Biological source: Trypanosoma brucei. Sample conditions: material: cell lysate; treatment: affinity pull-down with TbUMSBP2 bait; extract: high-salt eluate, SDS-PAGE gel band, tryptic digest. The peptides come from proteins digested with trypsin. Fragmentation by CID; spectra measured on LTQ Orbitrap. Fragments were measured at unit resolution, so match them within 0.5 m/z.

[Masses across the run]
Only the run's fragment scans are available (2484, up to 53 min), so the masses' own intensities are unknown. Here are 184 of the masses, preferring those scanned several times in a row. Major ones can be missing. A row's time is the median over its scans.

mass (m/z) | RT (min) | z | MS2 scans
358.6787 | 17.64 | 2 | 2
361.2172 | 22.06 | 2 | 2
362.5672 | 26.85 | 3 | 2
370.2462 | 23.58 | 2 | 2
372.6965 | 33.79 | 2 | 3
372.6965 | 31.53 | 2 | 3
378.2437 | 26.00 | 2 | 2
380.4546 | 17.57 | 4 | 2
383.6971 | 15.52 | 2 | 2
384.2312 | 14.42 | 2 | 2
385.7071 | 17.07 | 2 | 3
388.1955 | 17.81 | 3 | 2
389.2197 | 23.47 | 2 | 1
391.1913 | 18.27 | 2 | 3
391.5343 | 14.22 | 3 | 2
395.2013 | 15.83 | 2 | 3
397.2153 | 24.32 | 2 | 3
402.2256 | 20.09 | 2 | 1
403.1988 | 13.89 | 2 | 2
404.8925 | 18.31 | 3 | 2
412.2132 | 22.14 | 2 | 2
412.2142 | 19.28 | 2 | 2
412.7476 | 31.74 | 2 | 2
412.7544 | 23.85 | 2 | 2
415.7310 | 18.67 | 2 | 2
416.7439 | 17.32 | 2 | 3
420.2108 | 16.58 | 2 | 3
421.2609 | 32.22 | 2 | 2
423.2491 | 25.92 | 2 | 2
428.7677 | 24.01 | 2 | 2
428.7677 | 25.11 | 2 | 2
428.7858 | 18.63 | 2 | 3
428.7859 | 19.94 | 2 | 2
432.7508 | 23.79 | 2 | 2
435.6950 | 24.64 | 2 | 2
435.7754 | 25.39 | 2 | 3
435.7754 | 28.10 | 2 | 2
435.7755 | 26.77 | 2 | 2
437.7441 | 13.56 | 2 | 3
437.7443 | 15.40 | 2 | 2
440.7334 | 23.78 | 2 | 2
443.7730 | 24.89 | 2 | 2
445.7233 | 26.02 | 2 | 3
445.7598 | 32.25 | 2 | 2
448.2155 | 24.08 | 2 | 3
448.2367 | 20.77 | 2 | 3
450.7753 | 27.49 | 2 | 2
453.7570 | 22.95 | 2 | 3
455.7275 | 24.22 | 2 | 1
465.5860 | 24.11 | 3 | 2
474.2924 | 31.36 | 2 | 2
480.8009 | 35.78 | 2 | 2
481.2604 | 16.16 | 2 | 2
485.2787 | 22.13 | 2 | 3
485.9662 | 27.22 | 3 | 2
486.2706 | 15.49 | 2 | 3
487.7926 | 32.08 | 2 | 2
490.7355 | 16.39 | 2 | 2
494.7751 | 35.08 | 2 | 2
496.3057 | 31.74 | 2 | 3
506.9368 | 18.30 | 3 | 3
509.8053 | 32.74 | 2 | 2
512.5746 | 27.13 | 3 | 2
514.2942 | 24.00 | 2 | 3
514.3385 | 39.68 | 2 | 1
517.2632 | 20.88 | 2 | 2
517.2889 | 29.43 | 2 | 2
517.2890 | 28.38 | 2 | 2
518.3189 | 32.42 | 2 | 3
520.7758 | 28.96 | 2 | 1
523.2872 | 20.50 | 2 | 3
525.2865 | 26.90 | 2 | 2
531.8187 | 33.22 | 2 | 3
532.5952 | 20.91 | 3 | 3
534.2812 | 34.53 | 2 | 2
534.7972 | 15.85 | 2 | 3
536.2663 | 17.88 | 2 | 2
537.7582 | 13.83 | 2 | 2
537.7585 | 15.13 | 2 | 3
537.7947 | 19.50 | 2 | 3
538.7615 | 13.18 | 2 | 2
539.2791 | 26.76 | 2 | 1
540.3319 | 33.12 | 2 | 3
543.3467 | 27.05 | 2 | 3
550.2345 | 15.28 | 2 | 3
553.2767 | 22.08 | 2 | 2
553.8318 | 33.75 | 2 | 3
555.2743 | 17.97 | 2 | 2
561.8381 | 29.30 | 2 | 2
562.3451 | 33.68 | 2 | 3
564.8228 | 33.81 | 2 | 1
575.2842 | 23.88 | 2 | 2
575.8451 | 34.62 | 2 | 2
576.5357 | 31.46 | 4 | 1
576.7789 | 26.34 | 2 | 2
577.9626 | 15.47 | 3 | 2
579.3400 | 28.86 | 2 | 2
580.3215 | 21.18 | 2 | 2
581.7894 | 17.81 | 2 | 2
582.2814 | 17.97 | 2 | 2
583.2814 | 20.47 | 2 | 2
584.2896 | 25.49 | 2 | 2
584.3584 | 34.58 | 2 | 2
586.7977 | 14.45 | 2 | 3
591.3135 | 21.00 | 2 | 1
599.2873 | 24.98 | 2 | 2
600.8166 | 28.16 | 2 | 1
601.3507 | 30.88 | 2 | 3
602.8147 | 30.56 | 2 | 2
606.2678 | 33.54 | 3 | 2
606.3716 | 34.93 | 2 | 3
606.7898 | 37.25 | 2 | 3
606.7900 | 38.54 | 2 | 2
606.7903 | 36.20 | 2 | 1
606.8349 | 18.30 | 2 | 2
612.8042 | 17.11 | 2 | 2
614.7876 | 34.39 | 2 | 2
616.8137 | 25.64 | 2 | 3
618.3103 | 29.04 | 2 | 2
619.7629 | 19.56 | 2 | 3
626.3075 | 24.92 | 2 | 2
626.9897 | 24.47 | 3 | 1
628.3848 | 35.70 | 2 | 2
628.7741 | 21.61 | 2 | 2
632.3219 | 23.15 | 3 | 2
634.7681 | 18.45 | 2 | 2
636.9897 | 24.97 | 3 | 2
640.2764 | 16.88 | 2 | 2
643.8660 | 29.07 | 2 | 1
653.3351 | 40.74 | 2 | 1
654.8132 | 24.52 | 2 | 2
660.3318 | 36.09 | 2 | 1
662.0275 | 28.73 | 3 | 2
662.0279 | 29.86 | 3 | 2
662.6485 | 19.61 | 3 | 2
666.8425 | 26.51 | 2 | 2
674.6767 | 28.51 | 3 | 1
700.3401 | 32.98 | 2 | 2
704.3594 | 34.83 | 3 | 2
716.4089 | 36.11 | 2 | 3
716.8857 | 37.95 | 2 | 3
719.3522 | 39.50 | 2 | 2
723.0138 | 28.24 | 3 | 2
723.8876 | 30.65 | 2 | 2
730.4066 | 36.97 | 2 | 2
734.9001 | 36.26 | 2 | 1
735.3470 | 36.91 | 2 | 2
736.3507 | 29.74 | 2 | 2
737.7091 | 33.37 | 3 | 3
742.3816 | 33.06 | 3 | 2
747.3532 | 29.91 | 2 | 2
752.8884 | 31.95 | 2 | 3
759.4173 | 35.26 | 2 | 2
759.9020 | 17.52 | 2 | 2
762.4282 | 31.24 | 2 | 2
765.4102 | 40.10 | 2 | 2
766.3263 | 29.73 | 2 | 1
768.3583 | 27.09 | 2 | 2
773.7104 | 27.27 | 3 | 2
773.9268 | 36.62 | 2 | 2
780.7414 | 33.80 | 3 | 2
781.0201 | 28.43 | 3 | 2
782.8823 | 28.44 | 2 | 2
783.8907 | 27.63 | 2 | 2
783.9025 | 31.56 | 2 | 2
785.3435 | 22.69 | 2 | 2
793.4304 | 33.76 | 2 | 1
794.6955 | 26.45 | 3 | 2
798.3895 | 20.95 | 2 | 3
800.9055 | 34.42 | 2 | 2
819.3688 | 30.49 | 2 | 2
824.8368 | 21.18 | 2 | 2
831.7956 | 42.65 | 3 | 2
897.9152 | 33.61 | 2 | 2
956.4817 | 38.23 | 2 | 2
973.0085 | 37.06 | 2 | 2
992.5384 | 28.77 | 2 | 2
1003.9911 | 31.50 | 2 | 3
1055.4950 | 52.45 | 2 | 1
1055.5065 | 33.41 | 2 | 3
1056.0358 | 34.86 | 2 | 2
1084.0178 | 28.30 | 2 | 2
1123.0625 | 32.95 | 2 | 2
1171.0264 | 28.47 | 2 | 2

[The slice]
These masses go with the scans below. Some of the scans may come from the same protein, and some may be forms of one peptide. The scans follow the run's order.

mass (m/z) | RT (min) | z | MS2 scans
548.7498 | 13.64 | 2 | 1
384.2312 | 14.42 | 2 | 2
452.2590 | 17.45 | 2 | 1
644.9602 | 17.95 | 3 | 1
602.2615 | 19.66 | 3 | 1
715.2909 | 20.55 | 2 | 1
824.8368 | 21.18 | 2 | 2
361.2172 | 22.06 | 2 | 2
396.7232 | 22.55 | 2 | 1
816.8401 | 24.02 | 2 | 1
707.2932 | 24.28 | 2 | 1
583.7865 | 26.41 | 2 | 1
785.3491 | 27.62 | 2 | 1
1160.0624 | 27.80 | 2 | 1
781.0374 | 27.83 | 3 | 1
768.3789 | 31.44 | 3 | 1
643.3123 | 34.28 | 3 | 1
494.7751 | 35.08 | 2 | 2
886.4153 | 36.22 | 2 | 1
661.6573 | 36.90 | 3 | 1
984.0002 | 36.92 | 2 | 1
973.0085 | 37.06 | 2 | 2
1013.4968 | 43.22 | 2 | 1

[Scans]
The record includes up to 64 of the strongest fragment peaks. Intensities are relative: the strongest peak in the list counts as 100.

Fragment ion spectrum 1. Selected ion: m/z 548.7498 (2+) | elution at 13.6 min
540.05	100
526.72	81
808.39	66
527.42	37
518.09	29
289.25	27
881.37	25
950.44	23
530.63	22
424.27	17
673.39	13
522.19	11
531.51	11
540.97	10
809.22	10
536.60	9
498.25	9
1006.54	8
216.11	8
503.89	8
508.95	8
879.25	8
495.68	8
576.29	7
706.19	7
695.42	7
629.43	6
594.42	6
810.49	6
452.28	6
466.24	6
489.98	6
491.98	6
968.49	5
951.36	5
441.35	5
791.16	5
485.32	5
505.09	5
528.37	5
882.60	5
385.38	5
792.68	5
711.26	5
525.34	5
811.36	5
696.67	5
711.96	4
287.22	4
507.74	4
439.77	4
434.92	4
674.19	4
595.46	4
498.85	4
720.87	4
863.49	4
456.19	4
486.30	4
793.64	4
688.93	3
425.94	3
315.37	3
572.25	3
Peptide: TNADTPADAAK + a sodium ion in place of a proton (+21.982 Da) (site open) - 90%
Source protein: Pyruvate, phosphate dikinase (Tb11.02.4150, Q385E1)
Labelled peaks: 216.11 = b2, 287.22 = b3, 289.25 = y3, 424.27 = b4, 498.25 = y10++, 525.34 = b5, 540.05 = prec-H2O++, 572.25 = y6, 673.39 = y7, 808.39 = b8, 809.22 = b8 isotope, 810.49 = y8, 863.49 = y9-H2O, 881.37 = y9, 950.44 = b10, 951.36 = b10 isotope

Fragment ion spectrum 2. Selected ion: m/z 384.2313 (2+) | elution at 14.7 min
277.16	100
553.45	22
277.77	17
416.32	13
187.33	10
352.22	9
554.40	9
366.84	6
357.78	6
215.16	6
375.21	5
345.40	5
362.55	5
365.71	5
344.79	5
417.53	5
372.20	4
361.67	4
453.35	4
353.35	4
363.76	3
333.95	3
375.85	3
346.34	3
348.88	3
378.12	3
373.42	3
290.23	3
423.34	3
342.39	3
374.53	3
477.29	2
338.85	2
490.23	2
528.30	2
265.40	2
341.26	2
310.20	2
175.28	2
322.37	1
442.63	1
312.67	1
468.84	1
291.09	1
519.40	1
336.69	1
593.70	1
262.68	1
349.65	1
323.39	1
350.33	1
Peptide: TIHAAVR - 90%
Source protein: Pyruvate, phosphate dikinase (Tb11.02.4150, Q385E1)
Labelled peaks: 187.33 = a2, 215.16 = b2, 277.16 = y5++, 345.40 = y3, 352.22 = b3, 416.32 = y4, 423.34 = b4, 553.45 = y5, 554.40 = y5 isotope

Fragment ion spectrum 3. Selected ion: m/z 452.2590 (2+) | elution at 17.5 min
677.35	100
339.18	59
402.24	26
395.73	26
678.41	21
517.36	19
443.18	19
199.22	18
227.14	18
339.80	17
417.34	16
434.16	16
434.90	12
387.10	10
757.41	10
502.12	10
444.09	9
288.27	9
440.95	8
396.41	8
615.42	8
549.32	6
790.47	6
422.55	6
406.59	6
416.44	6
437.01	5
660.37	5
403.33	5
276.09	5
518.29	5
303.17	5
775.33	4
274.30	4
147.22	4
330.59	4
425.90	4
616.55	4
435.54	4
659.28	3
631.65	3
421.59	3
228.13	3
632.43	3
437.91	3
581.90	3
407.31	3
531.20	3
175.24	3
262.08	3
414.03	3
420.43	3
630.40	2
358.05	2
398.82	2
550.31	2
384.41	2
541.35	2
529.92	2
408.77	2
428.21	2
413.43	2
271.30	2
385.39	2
Peptide: LLC[Carbamidomethyl]DVRK - 99%
Source protein: Pyruvate, phosphate dikinase (Tb11.02.4150, Q385E1)
Labelled peaks: 147.22 = y1, 199.22 = a2, 227.14 = b2, 303.17 = y2, 339.18 = y5++, 387.10 = b3, 395.73 = y6++, 402.24 = y3, 403.33 = y3 isotope, 443.18 = prec-H2O++, 502.12 = b4, 517.36 = y4, 518.29 = y4 isotope, 659.28 = y5-H2O, 660.37 = y5-NH3, 677.35 = y5, 678.41 = y5 isotope, 757.41 = b6, 790.47 = y6

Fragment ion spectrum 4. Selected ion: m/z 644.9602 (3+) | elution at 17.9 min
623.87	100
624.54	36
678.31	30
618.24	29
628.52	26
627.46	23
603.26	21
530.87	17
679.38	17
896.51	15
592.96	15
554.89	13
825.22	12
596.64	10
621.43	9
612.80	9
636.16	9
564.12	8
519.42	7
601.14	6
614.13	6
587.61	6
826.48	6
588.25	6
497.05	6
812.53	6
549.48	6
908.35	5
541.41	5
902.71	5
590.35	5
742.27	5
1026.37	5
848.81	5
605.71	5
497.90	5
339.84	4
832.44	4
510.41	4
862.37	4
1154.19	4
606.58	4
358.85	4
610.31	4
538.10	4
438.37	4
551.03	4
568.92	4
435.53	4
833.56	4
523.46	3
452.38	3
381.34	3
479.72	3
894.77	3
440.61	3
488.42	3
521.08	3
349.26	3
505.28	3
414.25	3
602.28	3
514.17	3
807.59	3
Peptide: KRYPSM[Oxidation]EEAM[Oxidation]PENYR - 99%
Source protein: Pyruvate, phosphate dikinase (Tb11.02.4150, Q385E1)
Labelled peaks: 519.42 = b8++, 554.89 = b9++, 628.52 = b10++, 678.31 = y5, 679.38 = y5 isotope, 825.22 = y6 or y13++, 896.51 = y7, 908.35 = b7

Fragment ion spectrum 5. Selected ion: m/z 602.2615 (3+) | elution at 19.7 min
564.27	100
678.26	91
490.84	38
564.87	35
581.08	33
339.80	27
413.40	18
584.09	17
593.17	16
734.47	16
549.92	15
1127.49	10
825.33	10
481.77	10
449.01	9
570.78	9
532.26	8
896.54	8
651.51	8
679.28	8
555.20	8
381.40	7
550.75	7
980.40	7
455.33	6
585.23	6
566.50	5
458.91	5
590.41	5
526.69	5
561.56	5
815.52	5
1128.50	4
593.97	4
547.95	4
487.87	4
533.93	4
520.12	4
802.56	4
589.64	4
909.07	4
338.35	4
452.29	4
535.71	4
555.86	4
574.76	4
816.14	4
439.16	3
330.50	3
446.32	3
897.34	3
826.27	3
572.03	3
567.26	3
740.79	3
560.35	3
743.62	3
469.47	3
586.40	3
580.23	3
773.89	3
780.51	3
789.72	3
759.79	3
Compared with scan 4, the neutral mass is about 128.10 Da lighter. Shared peaks include scan 4's y5 and y7. Moved by the same mass, divided by the ion's charge: scan 4's b7 to 780.51 (b6 here), b8++ to 455.33 (b7++ here), b9++ to 490.84 (b8++ here), b10++ to 564.27 (b9++ here).
Peptide: RYPSM[Oxidation]EEAM[Oxidation]PENYR - 99%
Source protein: Pyruvate, phosphate dikinase (Tb11.02.4150, Q385E1)
Labelled peaks: 339.80 = y5++, 413.40 = y6++, 449.01 = y7++, 452.29 = y3, 455.33 = b7++, 481.77 = b8-H2O++, 490.84 = b8++, 564.27 = b9++, 581.08 = y4, 651.51 = y10++, 678.26 = y5, 679.28 = y5 isotope, 734.47 = b12++ or y12-H2O++, 780.51 = b6, 825.33 = y6, 826.27 = y6 isotope, 896.54 = y7, 897.34 = y7 isotope, 980.40 = b8, 1127.49 = b9, 1128.50 = b9 isotope

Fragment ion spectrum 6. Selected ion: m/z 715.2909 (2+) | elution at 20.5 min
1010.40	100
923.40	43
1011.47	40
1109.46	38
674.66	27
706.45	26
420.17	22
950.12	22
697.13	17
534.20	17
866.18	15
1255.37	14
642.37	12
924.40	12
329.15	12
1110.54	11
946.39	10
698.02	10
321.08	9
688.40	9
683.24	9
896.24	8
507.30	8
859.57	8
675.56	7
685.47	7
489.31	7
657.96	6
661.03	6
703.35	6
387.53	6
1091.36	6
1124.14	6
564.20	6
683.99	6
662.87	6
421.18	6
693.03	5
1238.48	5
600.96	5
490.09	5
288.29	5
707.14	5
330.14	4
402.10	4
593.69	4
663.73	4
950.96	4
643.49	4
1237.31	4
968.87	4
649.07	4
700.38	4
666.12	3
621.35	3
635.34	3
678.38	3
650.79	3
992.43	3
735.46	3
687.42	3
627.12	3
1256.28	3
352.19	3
Peptide: C[Carbamidomethyl]C[Carbamidomethyl]VSGC[Carbamidomethyl]GDM[Oxidation]VIR - 99%
Source protein: Pyruvate, phosphate dikinase (Tb11.02.4150, Q385E1)
Labelled peaks: 288.29 = y2, 321.08 = b2, 402.10 = b3-H2O, 420.17 = b3, 421.18 = b3 isotope, 489.31 = b4-H2O, 507.30 = b4, 534.20 = y4, 564.20 = b5, 635.34 = y11++, 688.40 = y6-H2O, 866.18 = y7, 896.24 = b8, 923.40 = y8, 924.40 = y8 isotope, 992.43 = y9-H2O, 1010.40 = y9, 1011.47 = y9 isotope, 1109.46 = y10, 1110.54 = y10 isotope, 1237.31 = b11-H2O, 1255.37 = b11, 1256.28 = b11 isotope

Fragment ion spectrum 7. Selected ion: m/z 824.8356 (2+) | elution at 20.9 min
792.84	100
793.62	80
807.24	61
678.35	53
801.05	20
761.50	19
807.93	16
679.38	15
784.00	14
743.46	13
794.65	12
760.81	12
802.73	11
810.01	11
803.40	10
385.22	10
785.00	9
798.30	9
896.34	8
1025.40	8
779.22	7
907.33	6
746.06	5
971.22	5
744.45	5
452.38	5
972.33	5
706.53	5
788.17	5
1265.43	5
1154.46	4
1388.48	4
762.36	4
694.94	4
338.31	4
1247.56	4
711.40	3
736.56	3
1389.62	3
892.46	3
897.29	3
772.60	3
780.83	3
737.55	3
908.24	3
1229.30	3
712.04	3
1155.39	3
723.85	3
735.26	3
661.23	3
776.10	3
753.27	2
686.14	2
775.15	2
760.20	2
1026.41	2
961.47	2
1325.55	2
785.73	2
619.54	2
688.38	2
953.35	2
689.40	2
Compared with scan 5, the neutral mass is about 156.11 Da lighter. The peaks in common include scan 5's y3, y5 and y7. Moved by the same mass: scan 5's b9 to 971.22 (b8 here).
Peptide: YPSM[Oxidation]EEAM[Oxidation]PENYR - 99%
Source protein: Pyruvate, phosphate dikinase (Tb11.02.4150, Q385E1)
Labelled peaks: 338.31 = y2, 452.38 = y3, 661.23 = y5-NH3, 678.35 = y5, 679.38 = y5 isotope, 694.94 = y11++, 735.26 = b6-H2O, 743.46 = y12++, 753.27 = b6, 896.34 = y7, 897.29 = y7 isotope, 953.35 = b8-H2O, 971.22 = b8, 1025.40 = y8, 1026.41 = y8 isotope, 1154.46 = y9, 1155.39 = y9 isotope, 1388.48 = y11, 1389.62 = y11 isotope

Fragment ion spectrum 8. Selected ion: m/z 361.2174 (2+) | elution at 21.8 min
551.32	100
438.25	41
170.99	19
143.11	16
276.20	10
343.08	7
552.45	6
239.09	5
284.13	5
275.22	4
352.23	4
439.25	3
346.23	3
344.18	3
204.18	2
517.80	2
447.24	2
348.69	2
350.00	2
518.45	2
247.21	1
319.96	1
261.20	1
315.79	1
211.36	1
Peptide: GLIYAGK - 98%
Source protein: Pyruvate, phosphate dikinase (Tb11.02.4150, Q385E1)
Labelled peaks: 143.11 = a2, 170.99 = b2, 204.18 = y2, 275.22 = y3, 276.20 = y5++, 284.13 = b3, 352.23 = prec-H2O++, 438.25 = y4, 439.25 = y4 isotope, 447.24 = b4, 551.32 = y5, 552.45 = y5 isotope

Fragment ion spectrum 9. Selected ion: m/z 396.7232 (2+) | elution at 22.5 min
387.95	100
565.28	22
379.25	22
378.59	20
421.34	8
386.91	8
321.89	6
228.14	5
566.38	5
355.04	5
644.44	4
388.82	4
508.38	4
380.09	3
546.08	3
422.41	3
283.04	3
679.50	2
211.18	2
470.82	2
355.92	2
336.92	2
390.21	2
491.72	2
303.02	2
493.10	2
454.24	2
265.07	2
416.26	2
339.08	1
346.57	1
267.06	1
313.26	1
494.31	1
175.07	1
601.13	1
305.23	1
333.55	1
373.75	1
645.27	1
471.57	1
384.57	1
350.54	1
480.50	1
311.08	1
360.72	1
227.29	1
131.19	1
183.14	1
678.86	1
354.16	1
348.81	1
Peptide: LNGSVFR - 99%
Source protein: Pyruvate, phosphate dikinase (Tb11.02.4150, Q385E1)
Labelled peaks: 211.18 = b2-NH3, 228.14 = b2, 355.04 = b4-NH3, 387.95 = prec-H2O++, 421.34 = y3, 422.41 = y3 isotope, 508.38 = y4, 565.28 = y5, 566.38 = y5 isotope, 679.50 = y6

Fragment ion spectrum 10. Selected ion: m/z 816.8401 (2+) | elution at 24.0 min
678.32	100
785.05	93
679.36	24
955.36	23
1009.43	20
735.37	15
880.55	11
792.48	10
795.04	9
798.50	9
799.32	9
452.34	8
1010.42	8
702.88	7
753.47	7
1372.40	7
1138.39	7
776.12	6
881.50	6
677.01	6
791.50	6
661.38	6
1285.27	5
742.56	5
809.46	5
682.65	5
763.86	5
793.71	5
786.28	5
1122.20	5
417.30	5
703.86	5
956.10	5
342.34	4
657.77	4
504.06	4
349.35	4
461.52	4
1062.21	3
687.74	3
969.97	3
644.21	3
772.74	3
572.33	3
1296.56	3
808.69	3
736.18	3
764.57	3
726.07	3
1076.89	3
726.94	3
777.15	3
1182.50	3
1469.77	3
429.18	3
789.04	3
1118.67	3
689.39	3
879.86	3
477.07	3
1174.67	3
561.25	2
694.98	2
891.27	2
Compared with scan 7, the neutral mass is about 15.99 Da lighter. Shared peaks include scan 7's b6, y3 and y5. Shifted by that mass: scan 7's b8 to 955.36, y7 to 880.55, y8 to 1009.43, y9 to 1138.39, y11 to 1372.40.
Peptide: YPSM[Oxidation]EEAMPENYR - 99%
Source protein: Pyruvate, phosphate dikinase (Tb11.02.4150, Q385E1)
Labelled peaks: 452.34 = y3, 477.07 = b4-H2O, 661.38 = y5-NH3, 678.32 = y5, 679.36 = y5 isotope, 735.37 = y12++ or b6-H2O, 753.47 = b6, 791.50 = y6-H2O, 792.48 = y6-NH3, 809.46 = y6, 880.55 = y7, 881.50 = y7 isotope, 955.36 = b8, 1009.43 = y8, 1010.42 = y8 isotope, 1138.39 = y9, 1372.40 = y11

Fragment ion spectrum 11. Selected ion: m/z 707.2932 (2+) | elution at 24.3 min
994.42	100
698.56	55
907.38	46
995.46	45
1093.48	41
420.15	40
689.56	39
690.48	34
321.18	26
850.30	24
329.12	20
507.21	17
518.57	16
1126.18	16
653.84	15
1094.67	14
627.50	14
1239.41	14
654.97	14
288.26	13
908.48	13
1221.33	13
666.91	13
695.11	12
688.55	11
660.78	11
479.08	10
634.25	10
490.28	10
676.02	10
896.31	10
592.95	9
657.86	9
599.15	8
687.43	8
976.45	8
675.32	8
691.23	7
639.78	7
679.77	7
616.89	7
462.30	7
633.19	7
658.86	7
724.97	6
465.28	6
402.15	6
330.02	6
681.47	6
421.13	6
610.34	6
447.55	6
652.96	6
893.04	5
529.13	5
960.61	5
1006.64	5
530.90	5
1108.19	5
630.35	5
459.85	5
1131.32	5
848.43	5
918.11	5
Relative to scan 6, this peptide measures about 16.00 Da lighter. Recurring here: scan 6's b2, b3, b4, b8 and y2. Shifted by that mass: scan 6's b11 to 1239.41, y7 to 850.30, y8 to 907.38, y9 to 994.42, y10 to 1093.48.
Peptide: C[Carbamidomethyl]C[Carbamidomethyl]VSGC[Carbamidomethyl]GDMVIR - 99%
Source protein: Pyruvate, phosphate dikinase (Tb11.02.4150, Q385E1)
Labelled peaks: 288.26 = y2, 321.18 = b2, 402.15 = b3-H2O, 420.15 = b3, 421.13 = b3 isotope, 479.08 = a4, 507.21 = b4, 627.50 = y11++, 633.19 = y5, 698.56 = prec-H2O++, 850.30 = y7, 896.31 = b8, 907.38 = y8, 908.48 = y8 isotope, 976.45 = y9-H2O, 994.42 = y9, 995.46 = y9 isotope, 1093.48 = y10, 1094.67 = y10 isotope, 1126.18 = b10, 1221.33 = b11-H2O, 1239.41 = b11

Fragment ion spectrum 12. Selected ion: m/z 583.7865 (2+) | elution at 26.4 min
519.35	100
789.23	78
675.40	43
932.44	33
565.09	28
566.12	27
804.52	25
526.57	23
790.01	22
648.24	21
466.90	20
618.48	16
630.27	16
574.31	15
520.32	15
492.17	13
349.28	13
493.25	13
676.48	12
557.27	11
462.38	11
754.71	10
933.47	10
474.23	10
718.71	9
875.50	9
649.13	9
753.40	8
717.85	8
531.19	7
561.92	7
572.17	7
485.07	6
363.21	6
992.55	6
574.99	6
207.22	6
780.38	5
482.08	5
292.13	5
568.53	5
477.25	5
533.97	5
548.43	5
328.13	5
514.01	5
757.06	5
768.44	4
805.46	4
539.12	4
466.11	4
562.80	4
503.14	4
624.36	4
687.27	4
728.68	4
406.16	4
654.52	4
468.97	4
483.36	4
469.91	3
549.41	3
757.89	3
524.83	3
Peptide: SFGAEGVGLC[Propionamide]R - 90%
Source protein: Pyruvate, phosphate dikinase (Tb11.02.4150, Q385E1)
Labelled peaks: 207.22 = a2, 292.13 = b3, 349.28 = y2, 363.21 = b4, 462.38 = y3, 466.90 = y9++, 474.23 = b5-H2O, 492.17 = b5, 519.35 = y4, 520.32 = y4 isotope, 531.19 = b6-H2O, 618.48 = y5, 630.27 = b7-H2O, 648.24 = b7, 649.13 = b7 isotope, 675.40 = y6, 676.48 = y6 isotope, 687.27 = b8-H2O, 804.52 = y7, 805.46 = y7 isotope, 875.50 = y8, 932.44 = y9, 933.47 = y9 isotope, 992.55 = b10

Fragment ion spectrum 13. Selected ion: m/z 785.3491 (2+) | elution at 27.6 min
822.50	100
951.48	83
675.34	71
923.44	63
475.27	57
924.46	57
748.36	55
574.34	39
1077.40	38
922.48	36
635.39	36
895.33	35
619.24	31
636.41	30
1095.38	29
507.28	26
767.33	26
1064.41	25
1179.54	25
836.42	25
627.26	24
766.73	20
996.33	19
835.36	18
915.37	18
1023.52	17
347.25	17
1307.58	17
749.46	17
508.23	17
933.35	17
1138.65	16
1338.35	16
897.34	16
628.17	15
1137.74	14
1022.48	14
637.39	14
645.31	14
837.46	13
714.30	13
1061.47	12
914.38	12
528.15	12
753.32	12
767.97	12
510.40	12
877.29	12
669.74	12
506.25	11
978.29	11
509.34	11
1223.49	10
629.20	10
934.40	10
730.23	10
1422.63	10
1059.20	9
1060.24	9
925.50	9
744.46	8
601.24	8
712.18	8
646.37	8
Peptide: DM[Oxidation]QDLEFTVQDGR - 99%
Source protein: Pyruvate, phosphate dikinase (Tb11.02.4150, Q385E1)
Labelled peaks: 347.25 = y3, 475.27 = y4, 506.25 = b4, 574.34 = y5, 601.24 = b5-H2O, 619.24 = b5, 675.34 = y6, 730.23 = b6-H2O, 748.36 = b6, 749.46 = b6 isotope, 822.50 = y7, 877.29 = b7-H2O, 895.33 = b7, 933.35 = y8-H2O, 934.40 = y8-H2O isotope, 951.48 = y8, 978.29 = b8-H2O, 996.33 = b8, 1064.41 = y9, 1077.40 = b9-H2O, 1095.38 = b9, 1179.54 = y10, 1223.49 = b10, 1307.58 = y11

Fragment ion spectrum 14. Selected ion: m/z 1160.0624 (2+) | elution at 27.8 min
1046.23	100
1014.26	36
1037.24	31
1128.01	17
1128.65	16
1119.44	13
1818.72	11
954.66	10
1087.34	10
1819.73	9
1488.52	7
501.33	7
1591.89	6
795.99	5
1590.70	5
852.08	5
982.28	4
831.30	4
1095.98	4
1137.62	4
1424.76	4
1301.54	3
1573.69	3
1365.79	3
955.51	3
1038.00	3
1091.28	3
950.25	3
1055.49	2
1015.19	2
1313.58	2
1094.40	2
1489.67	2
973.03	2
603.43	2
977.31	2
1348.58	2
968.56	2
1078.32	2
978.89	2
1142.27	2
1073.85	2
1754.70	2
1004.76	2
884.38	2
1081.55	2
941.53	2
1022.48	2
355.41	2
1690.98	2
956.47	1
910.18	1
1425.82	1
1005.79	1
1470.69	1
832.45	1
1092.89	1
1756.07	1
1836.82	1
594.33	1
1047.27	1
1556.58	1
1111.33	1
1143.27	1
Peptide: IDPYQVDHLM[Oxidation]HPNLEPGAEK - 99%
Source protein: Pyruvate, phosphate dikinase (Tb11.02.4150, Q385E1)
Labelled peaks: 501.33 = y5, 831.30 = b7, 832.45 = b7 isotope, 852.08 = y15++, 950.25 = b8-H2O, 954.66 = y9, 955.51 = y9 isotope, 1037.24 = y18-H2O++, 1046.23 = y18++, 1087.34 = b19++, 1365.79 = b11, 1488.52 = y13, 1489.67 = y13 isotope, 1818.72 = b15, 1819.73 = b15 isotope

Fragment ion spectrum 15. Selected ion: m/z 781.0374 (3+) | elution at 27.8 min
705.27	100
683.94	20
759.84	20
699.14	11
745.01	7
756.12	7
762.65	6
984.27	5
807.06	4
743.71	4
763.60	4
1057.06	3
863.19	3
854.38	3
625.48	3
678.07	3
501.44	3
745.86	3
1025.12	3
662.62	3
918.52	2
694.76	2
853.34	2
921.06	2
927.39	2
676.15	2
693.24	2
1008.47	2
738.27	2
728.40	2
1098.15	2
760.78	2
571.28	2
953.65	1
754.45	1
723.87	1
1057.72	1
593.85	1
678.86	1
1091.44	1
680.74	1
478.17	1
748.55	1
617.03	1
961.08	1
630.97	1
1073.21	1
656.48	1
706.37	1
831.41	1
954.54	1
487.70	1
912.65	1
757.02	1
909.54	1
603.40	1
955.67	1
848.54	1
Compared with scan 14, the neutral mass is about 21.98 Da heavier. Recurring here: scan 14's y5. Shifted by that mass, divided by the ion's charge: scan 14's b7 to 853.34, y15++ to 863.19, y18++ to 1057.06.
Peptide: IDPYQVDHLM[Oxidation]HPNLEPGAEK with a sodium ion in place of a proton (+21.982 Da); the site is not settled - 90%
Source protein: Pyruvate, phosphate dikinase (Tb11.02.4150, Q385E1)
Labelled peaks: 501.44 = y5, 699.14 = y18-H2O+++, 705.27 = y18+++, 745.01 = y13++, 853.34 = b7, 863.19 = y15++, 921.06 = b15++, 927.39 = y16++, 1057.06 = y18++

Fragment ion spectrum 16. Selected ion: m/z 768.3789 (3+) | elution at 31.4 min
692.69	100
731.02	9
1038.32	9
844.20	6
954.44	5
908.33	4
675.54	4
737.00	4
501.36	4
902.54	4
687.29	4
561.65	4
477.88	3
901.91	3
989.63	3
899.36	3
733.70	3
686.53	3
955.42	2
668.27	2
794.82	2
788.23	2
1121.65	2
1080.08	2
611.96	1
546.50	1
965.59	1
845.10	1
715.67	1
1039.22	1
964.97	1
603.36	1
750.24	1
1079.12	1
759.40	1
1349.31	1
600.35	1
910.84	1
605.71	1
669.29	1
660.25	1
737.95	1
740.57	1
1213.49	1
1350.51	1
Against scan 14, the neutral mass is about 16.00 Da lighter. Shared peaks include that scan's y5 and y9. Shifted by that mass, divided by the ion's charge: that scan's y15++ to 844.20, y18++ to 1038.32.
Peptide: IDPYQVDHLMHPNLEPGAEK - 99%
Source protein: Pyruvate, phosphate dikinase (Tb11.02.4150, Q385E1)
Labelled peaks: 477.88 = y9++, 501.36 = y5, 668.27 = y12++, 675.54 = b11++, 692.69 = y18+++, 731.02 = y19+++, 737.00 = y13++, 844.20 = y15++, 901.91 = b15++, 908.33 = y16++, 954.44 = y9, 955.42 = y9 isotope, 989.63 = y17++, 1038.32 = y18++

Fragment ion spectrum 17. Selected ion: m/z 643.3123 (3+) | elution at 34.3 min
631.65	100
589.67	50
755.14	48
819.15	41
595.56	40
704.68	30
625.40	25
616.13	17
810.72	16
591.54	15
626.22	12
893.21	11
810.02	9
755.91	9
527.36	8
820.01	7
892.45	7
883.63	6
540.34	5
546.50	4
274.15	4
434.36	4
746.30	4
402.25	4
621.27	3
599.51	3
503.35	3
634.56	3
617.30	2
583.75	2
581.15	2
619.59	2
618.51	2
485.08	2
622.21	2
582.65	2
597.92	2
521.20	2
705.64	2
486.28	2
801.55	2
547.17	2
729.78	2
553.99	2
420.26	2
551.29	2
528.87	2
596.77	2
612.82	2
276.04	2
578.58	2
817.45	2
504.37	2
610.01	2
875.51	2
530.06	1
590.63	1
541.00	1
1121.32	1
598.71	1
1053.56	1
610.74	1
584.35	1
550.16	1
Peptide: GSFQTILQWC[Carbamidomethyl]QEM[Oxidation]KR - 95%
Source protein: Pyruvate, phosphate dikinase (Tb11.02.4150, Q385E1)
Labelled peaks: 274.15 = b3-H2O, 402.25 = b4-H2O, 434.36 = y6++, 503.35 = b5-H2O, 527.36 = y7++, 546.50 = y12+++, 591.54 = y8++, 595.56 = y13+++, 616.13 = b6-H2O, 704.68 = y10++, 755.14 = y11++, 810.02 = y12-H2O++, 810.72 = y12-NH3++, 819.15 = y12++, 883.63 = y13-H2O++, 892.45 = y13++

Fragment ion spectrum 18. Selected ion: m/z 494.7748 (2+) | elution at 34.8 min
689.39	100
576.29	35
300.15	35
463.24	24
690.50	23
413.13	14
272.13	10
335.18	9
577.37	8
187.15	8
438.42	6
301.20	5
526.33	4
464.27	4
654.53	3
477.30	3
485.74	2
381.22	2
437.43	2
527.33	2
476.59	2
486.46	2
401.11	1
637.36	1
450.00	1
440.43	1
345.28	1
Peptide: LWLLQC[Carbamidomethyl]R - 99%
Source protein: Pyruvate, phosphate dikinase (Tb11.02.4150, Q385E1)
Labelled peaks: 272.13 = a2, 300.15 = b2, 335.18 = y2, 413.13 = b3, 438.42 = y6++, 463.24 = y3, 464.27 = y3 isotope, 485.74 = prec-H2O++, 526.33 = b4, 527.33 = b4 isotope, 576.29 = y4, 577.37 = y4 isotope, 654.53 = b5, 689.39 = y5, 690.50 = y5 isotope

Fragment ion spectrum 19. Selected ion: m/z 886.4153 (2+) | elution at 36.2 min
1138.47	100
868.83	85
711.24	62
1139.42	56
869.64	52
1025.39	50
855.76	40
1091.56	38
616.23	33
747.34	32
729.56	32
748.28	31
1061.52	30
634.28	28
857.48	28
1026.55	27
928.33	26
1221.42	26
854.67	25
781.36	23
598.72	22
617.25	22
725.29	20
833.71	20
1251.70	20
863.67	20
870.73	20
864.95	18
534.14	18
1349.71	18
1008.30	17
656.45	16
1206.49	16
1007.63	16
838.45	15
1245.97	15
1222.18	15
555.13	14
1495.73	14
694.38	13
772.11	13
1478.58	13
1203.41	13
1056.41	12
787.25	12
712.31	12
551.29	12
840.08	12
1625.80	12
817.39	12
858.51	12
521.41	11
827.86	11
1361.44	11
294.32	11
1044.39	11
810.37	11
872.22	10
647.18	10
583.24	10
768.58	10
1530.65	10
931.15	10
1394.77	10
Peptide: GSFQTILQWC[Carbamidomethyl]QEM[Oxidation]K - 99%
Source protein: Pyruvate, phosphate dikinase (Tb11.02.4150, Q385E1)
Labelled peaks: 534.14 = y4-NH3, 551.29 = y4, 616.23 = b6-H2O, 634.28 = b6, 711.24 = y5, 712.31 = y5 isotope, 747.34 = b7, 857.48 = b8-H2O, 858.51 = b8-H2O isotope, 1025.39 = y7, 1026.55 = y7 isotope, 1044.39 = b9-NH3, 1061.52 = b9, 1138.47 = y8, 1139.42 = y8 isotope, 1221.42 = b10, 1251.70 = y9, 1349.71 = b11, 1478.58 = b12, 1625.80 = b13

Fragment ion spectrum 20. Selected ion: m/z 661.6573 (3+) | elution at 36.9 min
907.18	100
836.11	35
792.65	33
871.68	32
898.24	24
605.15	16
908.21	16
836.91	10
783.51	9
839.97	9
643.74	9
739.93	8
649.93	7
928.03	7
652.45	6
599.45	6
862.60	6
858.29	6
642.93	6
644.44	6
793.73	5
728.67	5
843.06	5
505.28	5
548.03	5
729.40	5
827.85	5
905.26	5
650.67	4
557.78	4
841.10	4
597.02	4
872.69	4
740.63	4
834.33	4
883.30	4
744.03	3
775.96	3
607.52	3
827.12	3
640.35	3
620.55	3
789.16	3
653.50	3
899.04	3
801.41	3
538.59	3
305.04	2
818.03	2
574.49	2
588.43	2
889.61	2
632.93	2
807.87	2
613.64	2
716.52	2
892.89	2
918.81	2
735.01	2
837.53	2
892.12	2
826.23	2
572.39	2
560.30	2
Peptide: GLAASPGAAVGQVVFDAESAK + a calcium ion in place of two protons (+37.947 Da) (site open) - 40%
Source protein: Pyruvate, phosphate dikinase (Tb11.02.4150, Q385E1), if the peptide is right
Labelled peaks: 505.28 = y5, 739.93 = b16++, 783.51 = y16-H2O++, 792.65 = y16++, 836.11 = y17++, 839.97 = b18++, 871.68 = y18++, 898.24 = y19-H2O++ or y19-NH3++, 907.18 = y19++

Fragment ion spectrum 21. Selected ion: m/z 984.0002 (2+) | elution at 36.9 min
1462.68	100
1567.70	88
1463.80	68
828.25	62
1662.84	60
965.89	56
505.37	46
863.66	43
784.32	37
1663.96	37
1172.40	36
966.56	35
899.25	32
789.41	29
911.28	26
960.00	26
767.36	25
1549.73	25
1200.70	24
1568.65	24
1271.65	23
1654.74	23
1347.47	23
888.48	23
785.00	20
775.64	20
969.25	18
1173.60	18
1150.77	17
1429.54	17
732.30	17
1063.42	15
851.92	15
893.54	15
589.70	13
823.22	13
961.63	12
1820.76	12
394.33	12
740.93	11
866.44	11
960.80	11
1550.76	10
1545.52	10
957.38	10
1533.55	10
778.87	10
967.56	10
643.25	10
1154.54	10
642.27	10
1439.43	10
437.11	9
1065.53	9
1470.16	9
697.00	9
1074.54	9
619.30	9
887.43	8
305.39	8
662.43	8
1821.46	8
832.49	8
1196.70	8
Peptide: no peptide assigned

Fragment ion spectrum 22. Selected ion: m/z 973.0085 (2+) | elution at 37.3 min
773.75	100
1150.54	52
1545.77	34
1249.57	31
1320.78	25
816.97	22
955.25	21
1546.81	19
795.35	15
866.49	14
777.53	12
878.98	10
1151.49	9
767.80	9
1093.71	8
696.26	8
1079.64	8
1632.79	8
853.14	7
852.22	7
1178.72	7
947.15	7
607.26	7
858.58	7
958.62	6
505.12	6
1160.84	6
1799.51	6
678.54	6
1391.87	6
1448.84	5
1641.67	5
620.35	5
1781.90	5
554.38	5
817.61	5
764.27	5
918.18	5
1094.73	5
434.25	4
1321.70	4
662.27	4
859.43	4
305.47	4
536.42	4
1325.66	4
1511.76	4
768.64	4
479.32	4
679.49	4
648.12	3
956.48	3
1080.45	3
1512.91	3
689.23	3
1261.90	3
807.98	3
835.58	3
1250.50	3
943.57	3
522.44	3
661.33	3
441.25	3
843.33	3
Peptide: GLAASPGAAVGQVVFDAESAK - 99%
Source protein: Pyruvate, phosphate dikinase (Tb11.02.4150, Q385E1)
Labelled peaks: 434.25 = y4, 479.32 = b6-H2O, 505.12 = y5, 536.42 = b7-H2O, 554.38 = b7, 607.26 = b8-H2O, 620.35 = y6, 696.26 = b9, 773.75 = y16++, 777.53 = b10-H2O, 795.35 = b10, 816.97 = y17++, 866.49 = y8, 878.98 = y19-H2O++, 1079.64 = b13, 1080.45 = b13 isotope, 1093.71 = y10, 1094.73 = y10 isotope, 1150.54 = y11, 1151.49 = y11 isotope, 1178.72 = b14, 1249.57 = y12, 1250.50 = y12 isotope, 1320.78 = y13, 1321.70 = y13 isotope, 1325.66 = b15, 1391.87 = y14, 1448.84 = y15, 1511.76 = b17, 1512.91 = b17 isotope, 1545.77 = y16, 1546.81 = y16 isotope, 1632.79 = y17, 1781.90 = b20-NH3

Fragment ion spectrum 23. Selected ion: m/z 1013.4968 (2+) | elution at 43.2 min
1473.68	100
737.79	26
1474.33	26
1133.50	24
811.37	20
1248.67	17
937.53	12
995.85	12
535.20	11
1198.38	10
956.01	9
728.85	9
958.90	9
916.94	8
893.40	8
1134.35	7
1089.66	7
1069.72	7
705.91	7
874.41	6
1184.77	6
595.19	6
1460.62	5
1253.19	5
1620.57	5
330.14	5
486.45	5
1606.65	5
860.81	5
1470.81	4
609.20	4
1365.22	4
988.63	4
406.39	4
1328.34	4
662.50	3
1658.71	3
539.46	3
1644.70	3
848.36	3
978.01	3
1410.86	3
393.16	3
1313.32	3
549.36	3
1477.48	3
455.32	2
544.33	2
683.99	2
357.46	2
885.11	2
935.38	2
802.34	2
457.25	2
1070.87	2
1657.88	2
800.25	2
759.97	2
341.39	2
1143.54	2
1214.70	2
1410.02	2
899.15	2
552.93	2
Peptide: TGC[Carbamidomethyl]SFPQDPVM[Oxidation]QLFAAIK - 90%
Source protein: Pyruvate, phosphate dikinase (Tb11.02.4150, Q385E1)
Labelled peaks: 535.20 = b5-H2O, 549.36 = y5, 662.50 = y6, 728.85 = y13-H2O++ or y13-NH3++, 737.79 = y13++, 811.37 = y14++, 893.40 = b8, 937.53 = y8, 1089.66 = b10, 1133.50 = y10, 1134.35 = y10 isotope, 1248.67 = y11, 1460.62 = b13-NH3, 1473.68 = y13, 1477.48 = b13, 1606.65 = b14-H2O

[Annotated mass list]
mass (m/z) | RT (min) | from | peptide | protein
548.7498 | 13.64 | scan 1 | TNADTPADAAK with a sodium ion in place of a proton (+21.982 Da) (unlocalised) | Pyruvate, phosphate dikinase (Q385E1)
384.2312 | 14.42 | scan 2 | TIHAAVR | Pyruvate, phosphate dikinase (Q385E1)
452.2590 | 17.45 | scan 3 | LLC[Carbamidomethyl]DVRK | Pyruvate, phosphate dikinase (Q385E1)
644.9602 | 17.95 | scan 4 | KRYPSM[Oxidation]EEAM[Oxidation]PENYR | Pyruvate, phosphate dikinase (Q385E1)
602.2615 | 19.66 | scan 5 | RYPSM[Oxidation]EEAM[Oxidation]PENYR | Pyruvate, phosphate dikinase (Q385E1)
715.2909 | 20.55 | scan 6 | C[Carbamidomethyl]C[Carbamidomethyl]VSGC[Carbamidomethyl]GDM[Oxidation]VIR | Pyruvate, phosphate dikinase (Q385E1)
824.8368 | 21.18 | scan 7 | YPSM[Oxidation]EEAM[Oxidation]PENYR | Pyruvate, phosphate dikinase (Q385E1)
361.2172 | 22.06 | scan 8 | GLIYAGK | Pyruvate, phosphate dikinase (Q385E1)
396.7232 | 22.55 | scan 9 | LNGSVFR | Pyruvate, phosphate dikinase (Q385E1)
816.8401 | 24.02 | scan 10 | YPSM[Oxidation]EEAMPENYR | Pyruvate, phosphate dikinase (Q385E1)
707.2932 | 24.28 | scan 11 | C[Carbamidomethyl]C[Carbamidomethyl]VSGC[Carbamidomethyl]GDMVIR | Pyruvate, phosphate dikinase (Q385E1)
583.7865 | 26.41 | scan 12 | SFGAEGVGLC[Propionamide]R | Pyruvate, phosphate dikinase (Q385E1)
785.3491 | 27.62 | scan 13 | DM[Oxidation]QDLEFTVQDGR | Pyruvate, phosphate dikinase (Q385E1)
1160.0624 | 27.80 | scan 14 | IDPYQVDHLM[Oxidation]HPNLEPGAEK | Pyruvate, phosphate dikinase (Q385E1)
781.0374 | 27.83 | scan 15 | IDPYQVDHLM[Oxidation]HPNLEPGAEK and a sodium ion in place of a proton (+21.982 Da), position not fixed by the fragments | Pyruvate, phosphate dikinase (Q385E1)
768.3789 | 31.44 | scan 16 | IDPYQVDHLMHPNLEPGAEK | Pyruvate, phosphate dikinase (Q385E1)
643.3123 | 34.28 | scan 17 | GSFQTILQWC[Carbamidomethyl]QEM[Oxidation]KR | Pyruvate, phosphate dikinase (Q385E1)
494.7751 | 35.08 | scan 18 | LWLLQC[Carbamidomethyl]R | Pyruvate, phosphate dikinase (Q385E1)
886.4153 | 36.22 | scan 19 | GSFQTILQWC[Carbamidomethyl]QEM[Oxidation]K | Pyruvate, phosphate dikinase (Q385E1)
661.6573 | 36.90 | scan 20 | GLAASPGAAVGQVVFDAESAK plus a calcium ion in place of two protons (+37.947 Da), site not determined (only a guess) | Pyruvate, phosphate dikinase (Q385E1), if the peptide is right
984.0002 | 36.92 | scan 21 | not assigned | -
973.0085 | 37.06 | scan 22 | GLAASPGAAVGQVVFDAESAK | Pyruvate, phosphate dikinase (Q385E1)
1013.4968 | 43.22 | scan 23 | TGC[Carbamidomethyl]SFPQDPVM[Oxidation]QLFAAIK | Pyruvate, phosphate dikinase (Q385E1)

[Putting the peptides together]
- Scans 1, 2, 3, 4, 5, 6, 7, 8, 9, 10, 11, 12, 13, 14, 15, 16, 17, 18, 19, 22 and 23: 17 peptides of Pyruvate, phosphate dikinase (Tb11.02.4150, Q385E1). These scans cover residues 197-214, 317-338, 346-365, 370-376, 396-415, 423-443, 494-505, 511-517, 529-535, 545-559, 564-574 and 577-587 of its 913 residues. Scan 20 may belong here too.